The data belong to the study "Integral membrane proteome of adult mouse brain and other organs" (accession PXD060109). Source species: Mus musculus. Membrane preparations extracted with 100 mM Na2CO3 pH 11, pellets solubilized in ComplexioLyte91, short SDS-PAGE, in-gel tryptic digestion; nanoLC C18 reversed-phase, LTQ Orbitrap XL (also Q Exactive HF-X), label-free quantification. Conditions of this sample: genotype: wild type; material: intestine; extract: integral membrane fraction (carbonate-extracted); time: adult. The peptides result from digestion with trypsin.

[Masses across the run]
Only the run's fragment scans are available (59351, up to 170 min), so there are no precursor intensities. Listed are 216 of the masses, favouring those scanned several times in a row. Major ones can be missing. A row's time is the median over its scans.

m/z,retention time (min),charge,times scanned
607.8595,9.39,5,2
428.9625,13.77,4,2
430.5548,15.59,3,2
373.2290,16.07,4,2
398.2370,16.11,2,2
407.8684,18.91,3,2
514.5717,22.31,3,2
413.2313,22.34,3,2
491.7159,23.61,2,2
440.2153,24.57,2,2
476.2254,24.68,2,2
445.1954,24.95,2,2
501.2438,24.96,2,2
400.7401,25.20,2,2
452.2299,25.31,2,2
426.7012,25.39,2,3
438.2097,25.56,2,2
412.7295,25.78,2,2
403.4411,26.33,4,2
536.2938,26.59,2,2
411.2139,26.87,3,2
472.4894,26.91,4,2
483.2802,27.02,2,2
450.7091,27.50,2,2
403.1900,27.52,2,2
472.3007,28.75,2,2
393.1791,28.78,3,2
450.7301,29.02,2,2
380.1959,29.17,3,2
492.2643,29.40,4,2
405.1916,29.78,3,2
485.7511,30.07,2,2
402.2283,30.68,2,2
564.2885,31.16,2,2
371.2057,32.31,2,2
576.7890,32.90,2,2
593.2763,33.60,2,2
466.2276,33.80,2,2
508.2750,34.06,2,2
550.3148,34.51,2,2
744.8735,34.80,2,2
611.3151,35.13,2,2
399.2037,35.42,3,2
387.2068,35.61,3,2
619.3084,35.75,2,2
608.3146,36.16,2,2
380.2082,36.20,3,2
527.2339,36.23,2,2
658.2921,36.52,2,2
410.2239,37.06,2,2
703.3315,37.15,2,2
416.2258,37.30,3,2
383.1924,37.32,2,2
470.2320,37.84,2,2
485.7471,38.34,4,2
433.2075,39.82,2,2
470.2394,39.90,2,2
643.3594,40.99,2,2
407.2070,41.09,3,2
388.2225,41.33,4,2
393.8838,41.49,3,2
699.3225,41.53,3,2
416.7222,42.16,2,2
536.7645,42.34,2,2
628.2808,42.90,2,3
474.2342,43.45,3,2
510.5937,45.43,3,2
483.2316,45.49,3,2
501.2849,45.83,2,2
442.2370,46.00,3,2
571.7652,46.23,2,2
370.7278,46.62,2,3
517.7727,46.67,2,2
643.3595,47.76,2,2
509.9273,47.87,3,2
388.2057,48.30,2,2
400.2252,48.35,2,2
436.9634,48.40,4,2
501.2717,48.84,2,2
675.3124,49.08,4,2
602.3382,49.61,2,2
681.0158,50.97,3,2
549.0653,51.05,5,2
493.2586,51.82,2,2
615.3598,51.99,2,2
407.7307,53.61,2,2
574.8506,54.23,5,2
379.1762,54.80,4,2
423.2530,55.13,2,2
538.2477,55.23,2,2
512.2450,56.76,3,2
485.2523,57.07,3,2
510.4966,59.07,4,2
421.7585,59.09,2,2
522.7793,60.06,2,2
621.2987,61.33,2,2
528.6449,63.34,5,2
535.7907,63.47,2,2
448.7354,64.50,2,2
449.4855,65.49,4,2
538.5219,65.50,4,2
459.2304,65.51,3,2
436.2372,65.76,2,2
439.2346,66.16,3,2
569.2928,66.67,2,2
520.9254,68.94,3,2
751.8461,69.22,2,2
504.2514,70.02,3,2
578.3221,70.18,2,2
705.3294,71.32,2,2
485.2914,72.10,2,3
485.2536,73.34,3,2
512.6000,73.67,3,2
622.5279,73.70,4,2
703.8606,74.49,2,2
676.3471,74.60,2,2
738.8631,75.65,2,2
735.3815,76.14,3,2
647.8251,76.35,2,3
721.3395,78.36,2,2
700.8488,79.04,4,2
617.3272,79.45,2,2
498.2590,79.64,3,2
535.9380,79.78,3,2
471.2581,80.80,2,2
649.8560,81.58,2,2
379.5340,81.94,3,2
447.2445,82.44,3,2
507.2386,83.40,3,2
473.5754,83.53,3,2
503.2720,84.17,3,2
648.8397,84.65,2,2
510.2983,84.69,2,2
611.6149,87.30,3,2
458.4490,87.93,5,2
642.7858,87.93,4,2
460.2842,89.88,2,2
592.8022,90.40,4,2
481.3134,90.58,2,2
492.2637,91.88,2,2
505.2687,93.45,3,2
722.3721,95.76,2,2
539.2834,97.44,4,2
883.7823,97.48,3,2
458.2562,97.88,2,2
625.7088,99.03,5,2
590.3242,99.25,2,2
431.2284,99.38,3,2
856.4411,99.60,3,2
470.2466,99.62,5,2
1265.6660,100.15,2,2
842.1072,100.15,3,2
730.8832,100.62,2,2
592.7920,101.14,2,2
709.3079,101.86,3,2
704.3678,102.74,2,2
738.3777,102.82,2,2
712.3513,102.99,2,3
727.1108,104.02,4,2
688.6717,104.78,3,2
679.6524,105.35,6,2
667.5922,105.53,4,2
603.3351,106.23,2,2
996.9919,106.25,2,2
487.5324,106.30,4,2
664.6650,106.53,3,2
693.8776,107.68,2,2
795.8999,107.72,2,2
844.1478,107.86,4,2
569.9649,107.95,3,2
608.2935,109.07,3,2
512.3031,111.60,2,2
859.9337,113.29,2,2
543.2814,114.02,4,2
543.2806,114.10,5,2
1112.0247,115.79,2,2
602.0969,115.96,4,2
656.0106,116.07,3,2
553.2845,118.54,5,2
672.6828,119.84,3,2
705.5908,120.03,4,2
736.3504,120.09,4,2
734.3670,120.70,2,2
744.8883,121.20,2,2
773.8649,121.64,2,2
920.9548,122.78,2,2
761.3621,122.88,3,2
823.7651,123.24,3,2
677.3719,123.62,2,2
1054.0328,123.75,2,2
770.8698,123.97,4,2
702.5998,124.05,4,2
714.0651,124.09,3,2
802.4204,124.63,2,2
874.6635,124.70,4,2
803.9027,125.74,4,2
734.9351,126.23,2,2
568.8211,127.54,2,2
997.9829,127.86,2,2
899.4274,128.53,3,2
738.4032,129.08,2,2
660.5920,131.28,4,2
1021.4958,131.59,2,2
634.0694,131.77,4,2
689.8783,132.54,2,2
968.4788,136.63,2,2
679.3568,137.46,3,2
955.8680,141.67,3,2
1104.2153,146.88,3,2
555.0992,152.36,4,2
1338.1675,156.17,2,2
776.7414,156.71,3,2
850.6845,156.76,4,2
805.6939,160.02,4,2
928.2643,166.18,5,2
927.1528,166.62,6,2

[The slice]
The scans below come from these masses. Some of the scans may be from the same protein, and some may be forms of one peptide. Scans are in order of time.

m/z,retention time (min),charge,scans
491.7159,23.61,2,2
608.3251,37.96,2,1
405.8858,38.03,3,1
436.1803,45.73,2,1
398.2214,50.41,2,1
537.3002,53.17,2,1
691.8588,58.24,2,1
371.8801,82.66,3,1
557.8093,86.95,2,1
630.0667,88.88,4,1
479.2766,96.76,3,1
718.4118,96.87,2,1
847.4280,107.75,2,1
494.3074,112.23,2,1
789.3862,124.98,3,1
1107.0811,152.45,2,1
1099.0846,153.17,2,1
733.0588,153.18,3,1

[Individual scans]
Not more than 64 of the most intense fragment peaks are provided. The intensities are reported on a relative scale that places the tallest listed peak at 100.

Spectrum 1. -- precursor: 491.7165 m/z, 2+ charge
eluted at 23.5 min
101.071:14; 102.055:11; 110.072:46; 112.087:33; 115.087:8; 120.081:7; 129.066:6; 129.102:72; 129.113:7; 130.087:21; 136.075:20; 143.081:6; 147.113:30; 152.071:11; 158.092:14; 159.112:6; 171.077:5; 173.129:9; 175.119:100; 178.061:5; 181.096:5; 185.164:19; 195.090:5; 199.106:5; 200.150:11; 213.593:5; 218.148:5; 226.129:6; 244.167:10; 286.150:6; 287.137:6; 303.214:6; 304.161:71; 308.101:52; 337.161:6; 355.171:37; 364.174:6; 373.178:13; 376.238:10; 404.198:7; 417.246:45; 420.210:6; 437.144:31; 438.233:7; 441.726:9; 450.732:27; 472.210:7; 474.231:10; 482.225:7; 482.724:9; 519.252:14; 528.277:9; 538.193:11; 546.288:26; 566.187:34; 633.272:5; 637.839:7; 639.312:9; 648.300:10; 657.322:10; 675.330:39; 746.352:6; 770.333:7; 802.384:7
Assignments: y1 175.119, y2 304.161, y3 417.246, y4 546.288, y5 675.330, b2 308.101, b3 437.144, b4 566.187, y1-NH3 158.092, y2-H2O 286.150, y2-NH3 287.137, y4-H2O 528.277, y5-H2O 657.322, a1 129.113, a4 538.193, E immonium 102.055, R-NH3 immonium 112.087
Best hit: RC(+47.98)EELER
Confidence: 85%
Next best: -
From: V-type proton ATPase 116 kDa subunit a 2 (Atp6v0a2, P15920) (or a close relative)

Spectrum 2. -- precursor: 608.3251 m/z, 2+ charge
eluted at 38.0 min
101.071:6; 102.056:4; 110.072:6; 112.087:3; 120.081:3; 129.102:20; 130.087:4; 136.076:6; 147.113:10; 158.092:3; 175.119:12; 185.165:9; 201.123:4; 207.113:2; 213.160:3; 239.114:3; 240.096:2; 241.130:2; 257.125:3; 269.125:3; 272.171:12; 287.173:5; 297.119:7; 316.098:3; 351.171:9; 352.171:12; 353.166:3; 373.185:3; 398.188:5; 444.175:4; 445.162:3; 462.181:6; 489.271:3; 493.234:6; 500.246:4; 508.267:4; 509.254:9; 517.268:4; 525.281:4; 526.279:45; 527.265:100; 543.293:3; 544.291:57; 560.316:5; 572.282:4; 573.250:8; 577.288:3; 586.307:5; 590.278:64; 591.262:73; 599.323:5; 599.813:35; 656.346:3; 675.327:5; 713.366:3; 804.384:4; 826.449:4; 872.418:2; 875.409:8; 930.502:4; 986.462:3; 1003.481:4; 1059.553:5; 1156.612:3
Assignments: y1 175.119, y5 560.316, y8 930.502, y9 1059.553, b5 656.346, b6 713.366, b7 826.449, y1-NH3 158.092, y3-NH3 373.185, y5-NH3 543.293, b2-NH3 269.125, precursor-H2O²⁺ 599.323, precursor-NH3²⁺ 599.813, Q immonium 101.071, E immonium 102.056, R-NH3 immonium 112.087
Best hit: REIQEGLNTR
Confidence: 90%
Next best: -
From: V-type proton ATPase 116 kDa subunit a 2 (Atp6v0a2, P15920)

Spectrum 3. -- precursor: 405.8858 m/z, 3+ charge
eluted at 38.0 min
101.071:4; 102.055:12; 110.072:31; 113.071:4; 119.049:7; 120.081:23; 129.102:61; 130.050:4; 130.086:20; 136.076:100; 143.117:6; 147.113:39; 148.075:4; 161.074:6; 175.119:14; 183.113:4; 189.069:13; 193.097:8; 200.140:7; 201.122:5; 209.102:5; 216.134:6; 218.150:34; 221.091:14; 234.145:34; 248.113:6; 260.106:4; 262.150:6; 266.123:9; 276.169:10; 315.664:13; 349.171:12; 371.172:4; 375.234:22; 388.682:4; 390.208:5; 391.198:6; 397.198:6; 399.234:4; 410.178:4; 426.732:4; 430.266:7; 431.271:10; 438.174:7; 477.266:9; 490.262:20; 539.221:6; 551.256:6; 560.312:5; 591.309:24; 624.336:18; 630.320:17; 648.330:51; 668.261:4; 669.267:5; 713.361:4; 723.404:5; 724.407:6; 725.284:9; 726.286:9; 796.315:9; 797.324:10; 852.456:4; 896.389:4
The same neutral mass as scan 2, in a different charge state and at about the same time. The peaks in common include that scan's b6, y1 and y5.
Assignments: y1 175.119, y2 276.169, y3 390.208, y5 560.312, b3 399.234, b6 713.361, Q immonium 101.071, E immonium 102.055
Best hit: REIQEGLNTR
Confidence: 90%
Next best: -
From: V-type proton ATPase 116 kDa subunit a 2 (Atp6v0a2, P15920)
Looks chimeric with: VGAHGSEEGAVFKDSK, charge 4, m/z 405.20; its peaks: y1 147.113, y2 234.145, y3 349.171, y4 477.266, y5 624.336, y6 723.404

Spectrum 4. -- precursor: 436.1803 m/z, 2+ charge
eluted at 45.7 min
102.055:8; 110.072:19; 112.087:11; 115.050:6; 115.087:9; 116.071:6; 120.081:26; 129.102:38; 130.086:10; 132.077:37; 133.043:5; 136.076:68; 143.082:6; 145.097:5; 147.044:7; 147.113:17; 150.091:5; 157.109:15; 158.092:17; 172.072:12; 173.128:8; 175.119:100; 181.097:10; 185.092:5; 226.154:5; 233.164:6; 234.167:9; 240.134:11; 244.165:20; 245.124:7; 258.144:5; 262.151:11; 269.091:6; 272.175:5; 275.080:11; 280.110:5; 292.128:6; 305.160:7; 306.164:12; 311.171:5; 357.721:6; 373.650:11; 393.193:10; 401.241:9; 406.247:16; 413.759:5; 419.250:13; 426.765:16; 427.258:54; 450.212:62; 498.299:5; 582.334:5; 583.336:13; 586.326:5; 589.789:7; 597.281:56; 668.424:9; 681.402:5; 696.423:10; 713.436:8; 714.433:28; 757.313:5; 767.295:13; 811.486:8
Assignments: y1 175.119, y2 262.151, y3 393.193, y4 450.212, y5 597.281, y6 757.313, b2 275.080, y1-H2O 157.109, y1-NH3 158.092, y2-NH3 245.124, R-NH3 immonium 112.087, F immonium 120.081, C(cam) immonium 133.043
Best hit: NC(+57.02)FGMSR
Confidence: 99%
Next best: -
From: V-type proton ATPase 116 kDa subunit a 2 (Atp6v0a2, P15920)

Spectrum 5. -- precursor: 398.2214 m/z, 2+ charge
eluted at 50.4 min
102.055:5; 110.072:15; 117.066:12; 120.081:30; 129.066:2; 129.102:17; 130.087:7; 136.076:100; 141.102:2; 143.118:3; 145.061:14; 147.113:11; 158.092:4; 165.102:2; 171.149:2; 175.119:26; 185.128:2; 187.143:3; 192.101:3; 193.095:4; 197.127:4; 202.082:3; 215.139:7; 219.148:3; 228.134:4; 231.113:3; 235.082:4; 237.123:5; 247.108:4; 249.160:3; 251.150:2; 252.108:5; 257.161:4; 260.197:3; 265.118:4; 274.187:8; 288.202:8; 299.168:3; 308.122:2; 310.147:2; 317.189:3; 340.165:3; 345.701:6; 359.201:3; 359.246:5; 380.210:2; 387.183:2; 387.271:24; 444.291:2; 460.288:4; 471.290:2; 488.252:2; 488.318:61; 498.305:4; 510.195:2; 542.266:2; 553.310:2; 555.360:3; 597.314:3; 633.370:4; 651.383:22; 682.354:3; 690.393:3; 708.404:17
Assignments: y1 175.119, y2 274.187, y3 387.271, y4 488.318, y5 651.383, y6 708.404, b2 145.061, b3 308.122, y1-NH3 158.092, y2-NH3 257.161, y4-NH3 471.290, y5-H2O 633.370, y5-H2O²⁺ 317.189, y6-H2O 690.393, y6-H2O²⁺ 345.701, a2 117.066, int. TL-CO 187.143, int. TL-H2O 197.127, int. TL 215.139, int. YT-CO 237.123, int. YT-H2O 247.108, int. YT 265.118, Y immonium 136.076
Best hit: SGYTLVR
Confidence: 99%
Next best: -
From: V-type proton ATPase 116 kDa subunit a 2 (Atp6v0a2, P15920)

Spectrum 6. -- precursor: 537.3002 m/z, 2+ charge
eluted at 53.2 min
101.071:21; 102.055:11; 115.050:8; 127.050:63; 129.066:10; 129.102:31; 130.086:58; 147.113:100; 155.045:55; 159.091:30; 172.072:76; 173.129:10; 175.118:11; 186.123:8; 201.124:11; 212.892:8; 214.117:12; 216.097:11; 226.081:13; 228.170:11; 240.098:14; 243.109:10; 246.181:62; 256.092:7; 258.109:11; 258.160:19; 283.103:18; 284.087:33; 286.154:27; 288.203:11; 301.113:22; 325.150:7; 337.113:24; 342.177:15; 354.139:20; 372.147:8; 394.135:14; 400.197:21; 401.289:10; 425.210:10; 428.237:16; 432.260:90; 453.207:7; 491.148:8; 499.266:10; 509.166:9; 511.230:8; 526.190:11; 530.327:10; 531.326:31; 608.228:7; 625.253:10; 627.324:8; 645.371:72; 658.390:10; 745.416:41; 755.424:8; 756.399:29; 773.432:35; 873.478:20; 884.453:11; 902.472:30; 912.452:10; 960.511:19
Assignments: y1 175.118, y2 288.203, y3 401.289, y4 530.327, y5 658.390, y6 745.416, y7 873.478, y8 960.511, b2 201.124, y7-H2O²⁺ 428.237, a2 173.129, Q immonium 101.071, E immonium 102.055
Best hit: LSQSQEILR
Confidence: 90%
Next best: -
From: V-type proton ATPase 116 kDa subunit a 2 (Atp6v0a2, P15920)
Looks chimeric with: GNEQNVWVK, charge 2, m/z 537.27; its peaks: y1 147.113, b2 172.072, y2 246.181, b3 301.113, y3 432.260, y4 531.326, y5 645.371, y6 773.432, y7 902.472

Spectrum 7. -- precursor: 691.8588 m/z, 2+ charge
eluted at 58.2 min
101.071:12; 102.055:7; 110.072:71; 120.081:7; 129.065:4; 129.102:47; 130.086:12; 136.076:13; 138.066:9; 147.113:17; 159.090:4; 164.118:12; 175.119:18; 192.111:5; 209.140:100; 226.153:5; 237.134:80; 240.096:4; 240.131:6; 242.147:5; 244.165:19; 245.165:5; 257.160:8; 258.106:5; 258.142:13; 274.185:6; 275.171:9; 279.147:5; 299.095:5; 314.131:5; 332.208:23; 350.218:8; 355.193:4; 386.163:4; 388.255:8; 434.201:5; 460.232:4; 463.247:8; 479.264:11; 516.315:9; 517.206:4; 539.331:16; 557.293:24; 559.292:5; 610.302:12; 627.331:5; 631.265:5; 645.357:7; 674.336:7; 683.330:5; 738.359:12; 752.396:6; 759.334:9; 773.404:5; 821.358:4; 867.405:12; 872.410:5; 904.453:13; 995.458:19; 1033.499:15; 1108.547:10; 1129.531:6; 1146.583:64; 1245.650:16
Assignments: y1 147.113, y2 275.171, y3 388.255, y4 516.315, y5 645.357, y7 904.453, y8 1033.499, y9 1146.583, y10 1245.650, b2 237.134, b3 350.218, b4 479.264, b5 610.302, b6 738.359, b7 867.405, b7²⁺ 434.201, b8 995.458, b9 1108.547, y1-H2O 129.102, y1-NH3 130.086, y2-H2O 257.160, y2-NH3 258.142, b3-H2O 332.208, a2 209.140, int. QE-H2O 240.096, int. QE 258.106, int. MQEQ 517.206, Q immonium 101.071, E immonium 102.055, H immonium 110.072
Best hit: HVLEMQEQLQK
Confidence: 99%
Next best: -
From: V-type proton ATPase 116 kDa subunit a 2 (Atp6v0a2, P15920)

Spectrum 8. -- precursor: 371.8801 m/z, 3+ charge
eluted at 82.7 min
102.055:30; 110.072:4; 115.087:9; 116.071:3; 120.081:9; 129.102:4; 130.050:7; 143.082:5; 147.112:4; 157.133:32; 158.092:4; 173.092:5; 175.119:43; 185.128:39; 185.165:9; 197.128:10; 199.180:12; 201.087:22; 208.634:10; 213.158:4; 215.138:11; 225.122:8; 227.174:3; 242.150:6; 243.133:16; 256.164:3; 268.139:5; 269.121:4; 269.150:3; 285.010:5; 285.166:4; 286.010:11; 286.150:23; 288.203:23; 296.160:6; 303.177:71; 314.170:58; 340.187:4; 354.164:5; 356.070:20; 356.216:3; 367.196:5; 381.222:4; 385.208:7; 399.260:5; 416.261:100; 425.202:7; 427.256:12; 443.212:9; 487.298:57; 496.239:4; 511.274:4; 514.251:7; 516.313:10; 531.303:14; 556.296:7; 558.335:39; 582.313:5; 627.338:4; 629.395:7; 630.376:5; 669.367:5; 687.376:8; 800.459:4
Assignments: y1 175.119, y2 303.177, y3 416.261, y3²⁺ 208.634, y4 487.298, y5 558.335, y6 687.376, y7 800.459, b2 185.128, b3 314.170, b4 427.256, b5 556.296, b6 627.338, y1-NH3 158.092, y2-H2O 285.166, y2-NH3 286.150, y6-H2O 669.367, b3-H2O 296.160, a2 157.133, a4 399.260, int. AA-CO 115.087, int. AA 143.082, int. AE-CO 173.092, int. AE 201.087, int. EL-CO 215.138, int. EL-H2O 225.122, int. LQ 242.150, int. EL 243.133, int. AAL 256.164, int. LEAA 385.208, int. AELE 443.212, E immonium 102.055
Best hit: LAELEAALQR
Confidence: 99%
Next best: -
From: Keratin, type II cytoskeletal 8 (Krt8, P11679) (or a close relative)

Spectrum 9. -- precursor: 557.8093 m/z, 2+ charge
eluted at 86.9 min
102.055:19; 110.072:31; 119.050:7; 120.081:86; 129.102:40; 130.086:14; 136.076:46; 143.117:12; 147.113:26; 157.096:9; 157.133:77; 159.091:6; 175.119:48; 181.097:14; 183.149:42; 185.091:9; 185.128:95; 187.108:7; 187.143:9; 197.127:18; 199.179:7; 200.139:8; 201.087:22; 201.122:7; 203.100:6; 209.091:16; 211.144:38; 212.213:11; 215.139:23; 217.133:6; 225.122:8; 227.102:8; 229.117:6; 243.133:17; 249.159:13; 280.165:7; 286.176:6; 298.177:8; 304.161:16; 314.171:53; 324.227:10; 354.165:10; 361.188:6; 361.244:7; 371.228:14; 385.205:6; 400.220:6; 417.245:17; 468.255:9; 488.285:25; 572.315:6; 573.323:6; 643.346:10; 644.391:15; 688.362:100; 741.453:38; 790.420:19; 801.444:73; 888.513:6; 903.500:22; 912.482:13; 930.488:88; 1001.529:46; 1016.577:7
Relative to scan 8, this peptide measures about 0.99 Da heavier. Recurring here: that scan's b2, b3 and y1. Shifted by that mass: that scan's y2 to 304.161, y3 to 417.245, y4 to 488.285, y6 to 688.362, y7 to 801.444.
Assignments: y1 175.119, y2 304.161, y3 417.245, y4 488.285, y5²⁺ 280.165, y6 688.362, y7 801.444, y8 930.488, y9 1001.529, b2 185.128, b3 314.171, y3-NH3 400.220, y8-H2O 912.482, a2 157.133, a3 286.176, int. AE 201.087, int. EL-CO 215.139, int. EL-H2O 225.122, int. EL 243.133, int. LEAA 385.205, E immonium 102.055
Best hit: LAELEAALQ(+0.98)R
Confidence: 99%
Next best: -
From: Keratin, type II cytoskeletal 8 (Krt8, P11679) (or a close relative)

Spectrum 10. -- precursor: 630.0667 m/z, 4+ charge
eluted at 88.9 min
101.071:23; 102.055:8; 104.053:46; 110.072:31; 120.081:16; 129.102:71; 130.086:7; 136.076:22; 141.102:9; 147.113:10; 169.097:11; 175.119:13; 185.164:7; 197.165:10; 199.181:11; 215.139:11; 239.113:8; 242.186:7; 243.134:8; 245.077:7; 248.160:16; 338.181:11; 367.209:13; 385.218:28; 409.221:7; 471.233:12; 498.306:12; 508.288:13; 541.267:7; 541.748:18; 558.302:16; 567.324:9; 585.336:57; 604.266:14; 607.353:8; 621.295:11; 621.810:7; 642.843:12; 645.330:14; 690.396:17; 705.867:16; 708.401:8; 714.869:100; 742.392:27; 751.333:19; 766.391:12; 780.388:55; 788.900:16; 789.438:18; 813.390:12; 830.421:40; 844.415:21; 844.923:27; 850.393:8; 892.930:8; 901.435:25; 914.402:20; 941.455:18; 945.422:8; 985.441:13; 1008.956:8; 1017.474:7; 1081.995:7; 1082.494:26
Assignments: y1 147.113, y2 248.160, y3 385.218, y4 498.306, y5 585.336, y7 830.421, y18²⁺ 1017.474, y19²⁺ 1081.995, b2 242.186, b11²⁺ 642.843, b13²⁺ 714.869, b14²⁺ 780.388, b15²⁺ 844.415, b16²⁺ 901.435, y1-H2O 129.102, y1-NH3 130.086, y3-H2O 367.209, y5-H2O 567.324, y7-NH3 813.390, y8-NH3 941.455, y8-NH3²⁺ 471.233, y18-NH3²⁺ 1008.956, b13-H2O²⁺ 705.867, b16-NH3²⁺ 892.930, int. LE-CO 215.139, int. HT 239.113, int. LE 243.134, int. SIH 338.181, Q immonium 101.071, E immonium 102.055, M immonium 104.053, H immonium 110.072, b15²⁺ iso1 844.923
Best hit: KLLEGEESRLESGMQNMSIHTK
Confidence: 99%
Next best: -
From: Keratin, type II cytoskeletal 8 (Krt8, P11679) (or a close relative)

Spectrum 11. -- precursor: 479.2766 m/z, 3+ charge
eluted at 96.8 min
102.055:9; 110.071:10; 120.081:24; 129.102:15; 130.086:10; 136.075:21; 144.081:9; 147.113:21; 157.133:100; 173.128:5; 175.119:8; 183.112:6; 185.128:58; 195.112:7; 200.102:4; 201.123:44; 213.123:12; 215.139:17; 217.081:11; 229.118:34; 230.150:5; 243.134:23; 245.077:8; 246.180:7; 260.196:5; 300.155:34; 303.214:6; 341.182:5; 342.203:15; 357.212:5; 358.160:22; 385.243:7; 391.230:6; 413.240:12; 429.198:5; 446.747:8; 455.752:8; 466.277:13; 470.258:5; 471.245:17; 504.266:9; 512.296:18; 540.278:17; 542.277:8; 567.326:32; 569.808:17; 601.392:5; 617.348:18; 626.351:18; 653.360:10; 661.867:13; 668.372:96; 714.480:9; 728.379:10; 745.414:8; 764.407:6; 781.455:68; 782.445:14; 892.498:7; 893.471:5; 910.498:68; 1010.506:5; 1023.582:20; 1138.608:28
Assignments: y1 147.113, y2 303.214, y3 466.277, y4 567.326, y5 668.372, y6 781.455, y6²⁺ 391.230, y7 910.498, y7²⁺ 455.752, y8 1023.582, y8²⁺ 512.296, y9 1138.608, y9²⁺ 569.808, y10²⁺ 626.351, y11²⁺ 661.867, b2 185.128, b4 413.240, y1-H2O 129.102, y1-NH3 130.086, y7-NH3 893.471, y7-H2O²⁺ 446.747, y10-H2O²⁺ 617.348, y11-NH3²⁺ 653.360, a2 157.133, a4 385.243, int. LD-CO 201.123, int. IT 215.139, int. LD 229.118, int. IE 243.134, int. ALD 300.155, int. LDI 342.203, int. DIE 358.160, int. LDIE 471.245, E immonium 102.055, Y immonium 136.075
Best hit: LALDIEITTYRK
Confidence: 99%
Next best: -
From: Keratin, type II cytoskeletal 8 (Krt8, P11679) (or a close relative)

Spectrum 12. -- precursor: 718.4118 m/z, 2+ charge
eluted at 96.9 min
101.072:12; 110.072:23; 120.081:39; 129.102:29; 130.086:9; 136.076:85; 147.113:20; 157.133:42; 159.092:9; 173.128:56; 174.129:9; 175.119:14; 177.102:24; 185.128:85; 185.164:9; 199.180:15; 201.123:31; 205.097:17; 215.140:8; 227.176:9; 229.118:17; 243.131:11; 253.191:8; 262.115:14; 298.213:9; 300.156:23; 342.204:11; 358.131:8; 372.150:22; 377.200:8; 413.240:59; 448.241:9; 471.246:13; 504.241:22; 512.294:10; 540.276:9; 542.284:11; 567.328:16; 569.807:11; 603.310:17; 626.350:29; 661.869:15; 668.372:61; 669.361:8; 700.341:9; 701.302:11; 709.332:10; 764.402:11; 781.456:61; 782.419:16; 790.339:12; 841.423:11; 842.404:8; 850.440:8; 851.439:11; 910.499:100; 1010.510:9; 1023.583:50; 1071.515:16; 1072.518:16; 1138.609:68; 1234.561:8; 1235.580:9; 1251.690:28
The same neutral mass as scan 11, at another charge and at about the same time. Shared peaks include scan 11's y6, y7, y8, y8²⁺, y9, y9²⁺, y10²⁺ and y11²⁺.
Assignments: y1 147.113, y4 567.328, y5 668.372, y6 781.456, y7 910.499, y8 1023.583, y8²⁺ 512.294, y9 1138.609, y9²⁺ 569.807, y10 1251.690, y10²⁺ 626.350, y11²⁺ 661.869, b2 185.128, b3 298.213, b4 413.240, y1-H2O 129.102, y1-NH3 130.086, a2 157.133, int. LD-CO 201.123, int. IT 215.140, int. LD 229.118, int. IE 243.131, int. ALD 300.156, int. LDI 342.204, int. LDIE 471.246, Y immonium 136.076
Best hit: LALDIEITTYRK
Confidence: 99%
Next best: -
From: Keratin, type II cytoskeletal 8 (Krt8, P11679) (or a close relative)

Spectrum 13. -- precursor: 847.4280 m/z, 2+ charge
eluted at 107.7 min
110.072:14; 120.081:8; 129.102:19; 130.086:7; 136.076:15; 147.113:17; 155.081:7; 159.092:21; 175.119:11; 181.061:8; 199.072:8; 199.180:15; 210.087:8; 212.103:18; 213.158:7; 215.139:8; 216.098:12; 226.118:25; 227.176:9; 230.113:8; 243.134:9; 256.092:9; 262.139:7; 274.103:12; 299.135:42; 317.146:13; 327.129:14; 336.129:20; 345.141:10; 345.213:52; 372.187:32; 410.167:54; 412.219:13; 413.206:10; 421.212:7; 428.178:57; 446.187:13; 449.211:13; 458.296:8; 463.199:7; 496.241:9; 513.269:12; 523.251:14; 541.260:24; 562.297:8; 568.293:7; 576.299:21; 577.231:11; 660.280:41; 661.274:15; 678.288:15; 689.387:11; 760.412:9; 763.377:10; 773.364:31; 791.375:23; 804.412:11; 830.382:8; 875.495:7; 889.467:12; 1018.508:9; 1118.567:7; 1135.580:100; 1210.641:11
Assignments: y1 147.113, y3 345.213, y4 458.296, y10 1135.580, y10²⁺ 568.293, b3 274.103, b4 345.141, b5 446.187, y1-H2O 129.102, y1-NH3 130.086, b2-H2O 199.072, b3-H2O 256.092, b4-H2O 327.129, b5-H2O 428.178, b6-H2O 541.260, a4 317.146, int. GAT-H2O 212.103, int. SGA 216.098, int. GAT 230.113, int. PSFM 463.199, int. PSFMNT 678.288, F immonium 120.081
Best hit: ESGATIPSFMNTIPTK
Confidence: 90%
Next best: -
From: V-type proton ATPase 116 kDa subunit a 2 (Atp6v0a2, P15920)

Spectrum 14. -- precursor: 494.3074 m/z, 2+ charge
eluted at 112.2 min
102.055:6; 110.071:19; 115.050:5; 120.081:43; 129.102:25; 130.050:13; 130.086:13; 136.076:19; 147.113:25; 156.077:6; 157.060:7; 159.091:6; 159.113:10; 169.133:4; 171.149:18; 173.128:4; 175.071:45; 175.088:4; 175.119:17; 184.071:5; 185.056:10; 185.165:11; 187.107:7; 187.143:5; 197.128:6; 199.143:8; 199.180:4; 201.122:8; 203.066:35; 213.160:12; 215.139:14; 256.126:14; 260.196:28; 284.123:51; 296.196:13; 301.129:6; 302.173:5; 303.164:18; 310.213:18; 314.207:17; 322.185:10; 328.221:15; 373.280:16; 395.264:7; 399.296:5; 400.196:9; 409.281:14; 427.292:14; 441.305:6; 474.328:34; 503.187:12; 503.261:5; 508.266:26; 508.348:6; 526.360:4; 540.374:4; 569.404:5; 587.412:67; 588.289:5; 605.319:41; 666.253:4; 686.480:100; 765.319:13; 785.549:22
Assignments: y1 147.113, y2 260.196, y3 373.280, y4 474.328, y5 587.412, y6 686.480, y7 785.549, b2 203.066, y1-H2O 129.102, y1-NH3 130.086, y5-H2O 569.404, b2-H2O 185.056, b3-H2O 284.123, a2 175.071, int. SV-CO 159.113, int. VV-CO 171.149, int. VL-CO 185.165, int. SV 187.107, int. LT-CO 187.143, int. LT-H2O 197.128, int. VV 199.143, int. VL 213.160, int. LT 215.139, int. VLT-H2O 296.196, int. LTL-H2O 310.213, int. VLT 314.207, int. LTL 328.221, int. VLTL 427.292, int. LTLL 441.305
Best hit: DSVVLTLLK
Confidence: 99%
Next best: -
From: Centromere/kinetochore protein zw10 homolog (Zw10, O54692)
Looks chimeric with: VYHSYDLPWFR, charge 3, m/z 494.91; its peaks: y1 175.119, y2 322.185, b3 400.196, y3 508.266, y4 605.319, b6 765.319

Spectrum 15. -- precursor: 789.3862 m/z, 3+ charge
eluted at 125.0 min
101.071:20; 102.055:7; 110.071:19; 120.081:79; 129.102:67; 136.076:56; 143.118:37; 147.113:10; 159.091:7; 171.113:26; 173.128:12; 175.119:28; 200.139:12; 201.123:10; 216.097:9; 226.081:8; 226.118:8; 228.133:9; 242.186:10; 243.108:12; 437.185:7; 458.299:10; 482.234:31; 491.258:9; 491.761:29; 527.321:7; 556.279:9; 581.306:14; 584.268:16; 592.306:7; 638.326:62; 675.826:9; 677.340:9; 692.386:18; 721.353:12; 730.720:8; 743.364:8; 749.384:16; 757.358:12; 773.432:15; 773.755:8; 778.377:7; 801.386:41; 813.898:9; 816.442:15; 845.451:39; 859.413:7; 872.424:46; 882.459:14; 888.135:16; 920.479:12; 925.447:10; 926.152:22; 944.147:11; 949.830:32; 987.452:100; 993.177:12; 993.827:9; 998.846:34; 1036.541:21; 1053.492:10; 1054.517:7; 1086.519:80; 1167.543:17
Assignments: y1 175.119, y4 482.234, y5 581.306, y6 638.326, y7 801.386, y8 872.424, y9 987.452, y10 1086.519, b2 216.097, b4 491.258, b5 592.306, b6 721.353, b7 778.377, b8 925.447, b9 1053.492, b10 1167.543, b10²⁺ 584.268, int. NI-CO 200.139, int. NI 228.133, int. QN 243.108, Q immonium 101.071, E immonium 102.055, F immonium 120.081, Y immonium 136.076
Best hit: TNKFTEGFQNIVDAYGVGSYR
Confidence: 99%
Next best: -
From: V-type proton ATPase 116 kDa subunit a 2 (Atp6v0a2, P15920)

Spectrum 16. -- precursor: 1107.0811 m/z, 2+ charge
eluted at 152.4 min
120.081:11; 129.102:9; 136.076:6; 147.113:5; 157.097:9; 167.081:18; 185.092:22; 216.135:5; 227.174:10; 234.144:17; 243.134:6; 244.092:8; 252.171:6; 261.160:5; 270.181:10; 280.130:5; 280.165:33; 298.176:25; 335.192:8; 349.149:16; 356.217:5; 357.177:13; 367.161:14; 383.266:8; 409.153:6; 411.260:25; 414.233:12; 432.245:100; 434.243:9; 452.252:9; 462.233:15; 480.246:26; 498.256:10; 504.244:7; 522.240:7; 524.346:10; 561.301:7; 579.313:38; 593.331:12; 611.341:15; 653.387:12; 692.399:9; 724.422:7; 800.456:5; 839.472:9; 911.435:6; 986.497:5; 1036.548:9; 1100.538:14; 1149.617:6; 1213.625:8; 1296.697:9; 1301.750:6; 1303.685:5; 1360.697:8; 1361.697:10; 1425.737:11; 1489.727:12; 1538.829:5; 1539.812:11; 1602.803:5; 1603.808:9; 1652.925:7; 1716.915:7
Assignments: y1 147.113, y2 234.144, y3 335.192, y4 432.245, y5 579.313, y6 692.399, y7 839.472, y8 986.497, y9 1100.538, y10 1213.625, y11 1360.697, y12 1489.727, y13 1602.803, b5 498.256, b6 611.341, b7 724.422, y1-H2O 129.102, y2-H2O 216.135, y4-H2O 414.233, y5-H2O 561.301, y9-CH4SO 1036.548, y11-CH4SO 1296.697, y12-CH4SO 1425.737, y13-CH4SO 1538.829, b3-H2O 280.130, b4-H2O 367.161, b5-H2O 480.246, b6-H2O 593.331, int. PS-CO 157.097, int. PS-H2O 167.081, int. PS 185.092, int. IL 227.174, int. IE 243.134, int. FI 261.160, int. PSI-H2O 280.165, int. PSI 298.176, int. LIE 356.217, int. NM(+15.99)F 409.153, int. PSIL 411.260, int. EFIN 504.244, int. FINM(+15.99) 522.240, int. PSILI 524.346, int. PSILIE 653.387, F immonium 120.081, y11 iso1 1361.697, y13 iso1 1603.808
Best hit: EAPSILIEFINM(+15.99)FLFPTSK
Confidence: 99%
Next best: -
From: V-type proton ATPase 116 kDa subunit a 2 (Atp6v0a2, P15920)

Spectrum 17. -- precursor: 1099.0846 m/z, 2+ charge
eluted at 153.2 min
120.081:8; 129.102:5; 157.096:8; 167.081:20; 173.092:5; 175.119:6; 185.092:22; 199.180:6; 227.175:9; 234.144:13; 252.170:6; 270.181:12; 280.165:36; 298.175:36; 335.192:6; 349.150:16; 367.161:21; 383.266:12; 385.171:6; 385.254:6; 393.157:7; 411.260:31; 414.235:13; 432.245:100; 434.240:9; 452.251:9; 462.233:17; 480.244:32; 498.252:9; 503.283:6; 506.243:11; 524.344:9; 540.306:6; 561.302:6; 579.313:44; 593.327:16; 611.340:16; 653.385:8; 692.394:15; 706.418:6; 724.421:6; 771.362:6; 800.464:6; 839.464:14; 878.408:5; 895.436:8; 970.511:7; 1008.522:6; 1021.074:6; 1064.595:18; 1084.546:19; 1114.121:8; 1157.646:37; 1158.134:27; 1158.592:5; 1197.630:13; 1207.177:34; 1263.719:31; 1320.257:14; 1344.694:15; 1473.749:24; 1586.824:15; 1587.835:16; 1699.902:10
Relative to scan 16, this peptide measures about 15.99 Da lighter. Shared peaks include that scan's b6, b7, y2, y3, y4, y5, y6 and y7. Shifted by that mass: scan 16's y8 to 970.511, y9 to 1084.546, y10 to 1197.630, y11 to 1344.694, y12 to 1473.749.
Assignments: y2 234.144, y3 335.192, y4 432.245, y5 579.313, y6 692.394, y7 839.464, y8 970.511, y9 1084.546, y10 1197.630, y11 1344.694, y12 1473.749, y13 1586.824, y14 1699.902, b4 385.171, b5 498.252, b6 611.340, b7 724.421, y1-H2O 129.102, y4-H2O 414.235, y5-H2O 561.302, b4-H2O 367.161, b5-H2O 480.244, b6-H2O 593.327, b7-H2O 706.418, a2 173.092, int. PS-CO 157.096, int. PS-H2O 167.081, int. PS 185.092, int. IL-CO 199.180, int. IL 227.175, int. PSI-H2O 280.165, int. PSI 298.175, int. NMF 393.157, int. PSIL 411.260, int. LIEF 503.283, int. FINM 506.243, int. PSILI 524.344, int. PSILIE 653.385, F immonium 120.081, y13 iso1 1587.835
Best hit: EAPSILIEFINMFLFPTSK
Confidence: 99%
Next best: -
From: V-type proton ATPase 116 kDa subunit a 2 (Atp6v0a2, P15920)

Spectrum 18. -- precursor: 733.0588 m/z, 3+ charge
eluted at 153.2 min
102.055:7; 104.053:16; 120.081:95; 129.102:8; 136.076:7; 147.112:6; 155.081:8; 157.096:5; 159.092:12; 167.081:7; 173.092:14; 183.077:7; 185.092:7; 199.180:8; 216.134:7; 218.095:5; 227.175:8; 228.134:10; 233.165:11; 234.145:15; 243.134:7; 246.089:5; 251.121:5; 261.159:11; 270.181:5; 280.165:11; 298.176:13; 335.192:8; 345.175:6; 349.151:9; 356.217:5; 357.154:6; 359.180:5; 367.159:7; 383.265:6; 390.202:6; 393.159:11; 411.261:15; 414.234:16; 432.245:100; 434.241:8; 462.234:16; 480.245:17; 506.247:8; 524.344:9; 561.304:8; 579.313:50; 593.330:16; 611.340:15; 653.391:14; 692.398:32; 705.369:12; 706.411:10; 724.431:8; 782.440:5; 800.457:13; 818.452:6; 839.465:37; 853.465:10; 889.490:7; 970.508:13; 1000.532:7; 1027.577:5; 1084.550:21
Same neutral mass as scan 17, in a different charge state and at about the same time. The peaks in common include scan 17's y2, y3, y4, y5, y6, y7, y8 and y9.
Assignments: y1 147.112, y2 234.145, y3 335.192, y4 432.245, y5 579.313, y6 692.398, y7 839.465, y8 970.508, y9 1084.550, b6 611.340, b7 724.431, b8 853.465, b9 1000.532, y1-H2O 129.102, y2-H2O 216.134, y4-H2O 414.234, y5-H2O 561.304, b2-H2O 183.077, b4-H2O 367.159, b5-H2O 480.245, b6-H2O 593.330, b7-H2O 706.411, a1 102.055, a2 173.092, int. PS-CO 157.096, int. PS-H2O 167.081, int. PS 185.092, int. IL-CO 199.180, int. NM-CO 218.095, int. IL 227.175, int. IN 228.134, int. FI-CO 233.165, int. IE 243.134, int. NM 246.089, int. FI 261.159, int. PSI-H2O 280.165, int. PSI 298.176, int. LIE 356.217, int. IEF 390.202, int. NMF 393.159, int. PSIL 411.261, int. FINM 506.247, int. PSILI 524.344, int. PSILIE 653.391, M immonium 104.053, F immonium 120.081
Best hit: EAPSILIEFINMFLFPTSK
Confidence: 99%
Next best: -
From: V-type proton ATPase 116 kDa subunit a 2 (Atp6v0a2, P15920)

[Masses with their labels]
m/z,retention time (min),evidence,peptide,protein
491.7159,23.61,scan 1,RC(+47.98)EELER,Atp6v0a2 (or a close relative)
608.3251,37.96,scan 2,REIQEGLNTR,Atp6v0a2
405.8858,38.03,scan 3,REIQEGLNTR,Atp6v0a2
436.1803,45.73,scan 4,NC(+57.02)FGMSR,Atp6v0a2
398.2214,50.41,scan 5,SGYTLVR,Atp6v0a2
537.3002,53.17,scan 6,LSQSQEILR,Atp6v0a2
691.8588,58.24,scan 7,HVLEMQEQLQK,Atp6v0a2
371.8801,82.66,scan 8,LAELEAALQR,Krt8 (or a close relative)
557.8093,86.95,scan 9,LAELEAALQ(+0.98)R,Krt8 (or a close relative)
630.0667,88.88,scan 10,KLLEGEESRLESGMQNMSIHTK,Krt8 (or a close relative)
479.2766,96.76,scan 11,LALDIEITTYRK,Krt8 (or a close relative)
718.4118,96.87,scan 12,LALDIEITTYRK,Krt8 (or a close relative)
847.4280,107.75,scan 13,ESGATIPSFMNTIPTK,Atp6v0a2
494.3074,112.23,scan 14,DSVVLTLLK,Zw10
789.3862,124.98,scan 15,TNKFTEGFQNIVDAYGVGSYR,Atp6v0a2
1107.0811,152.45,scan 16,EAPSILIEFINM(+15.99)FLFPTSK,Atp6v0a2
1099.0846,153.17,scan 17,EAPSILIEFINMFLFPTSK,Atp6v0a2
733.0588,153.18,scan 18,EAPSILIEFINMFLFPTSK,Atp6v0a2

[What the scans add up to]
- Scans 1, 2, 3, 4, 5, 6, 7, 13, 15, 16, 17 and 18: 9 peptides of V-type proton ATPase 116 kDa subunit a 2 (Atp6v0a2, P15920). These scans cover residues 57-63, 93-103, 260-269, 348-363, 372-392, 437-445, 619-637 and 679-692 of its 856 residues. 1 of the peptides could also come from a close relative.
- Scans 8, 9, 10, 11 and 12: 3 peptides of Keratin, type II cytoskeletal 8 (Krt8, P11679). These scans cover residues 359-368 and 388-420 of its 490 residues.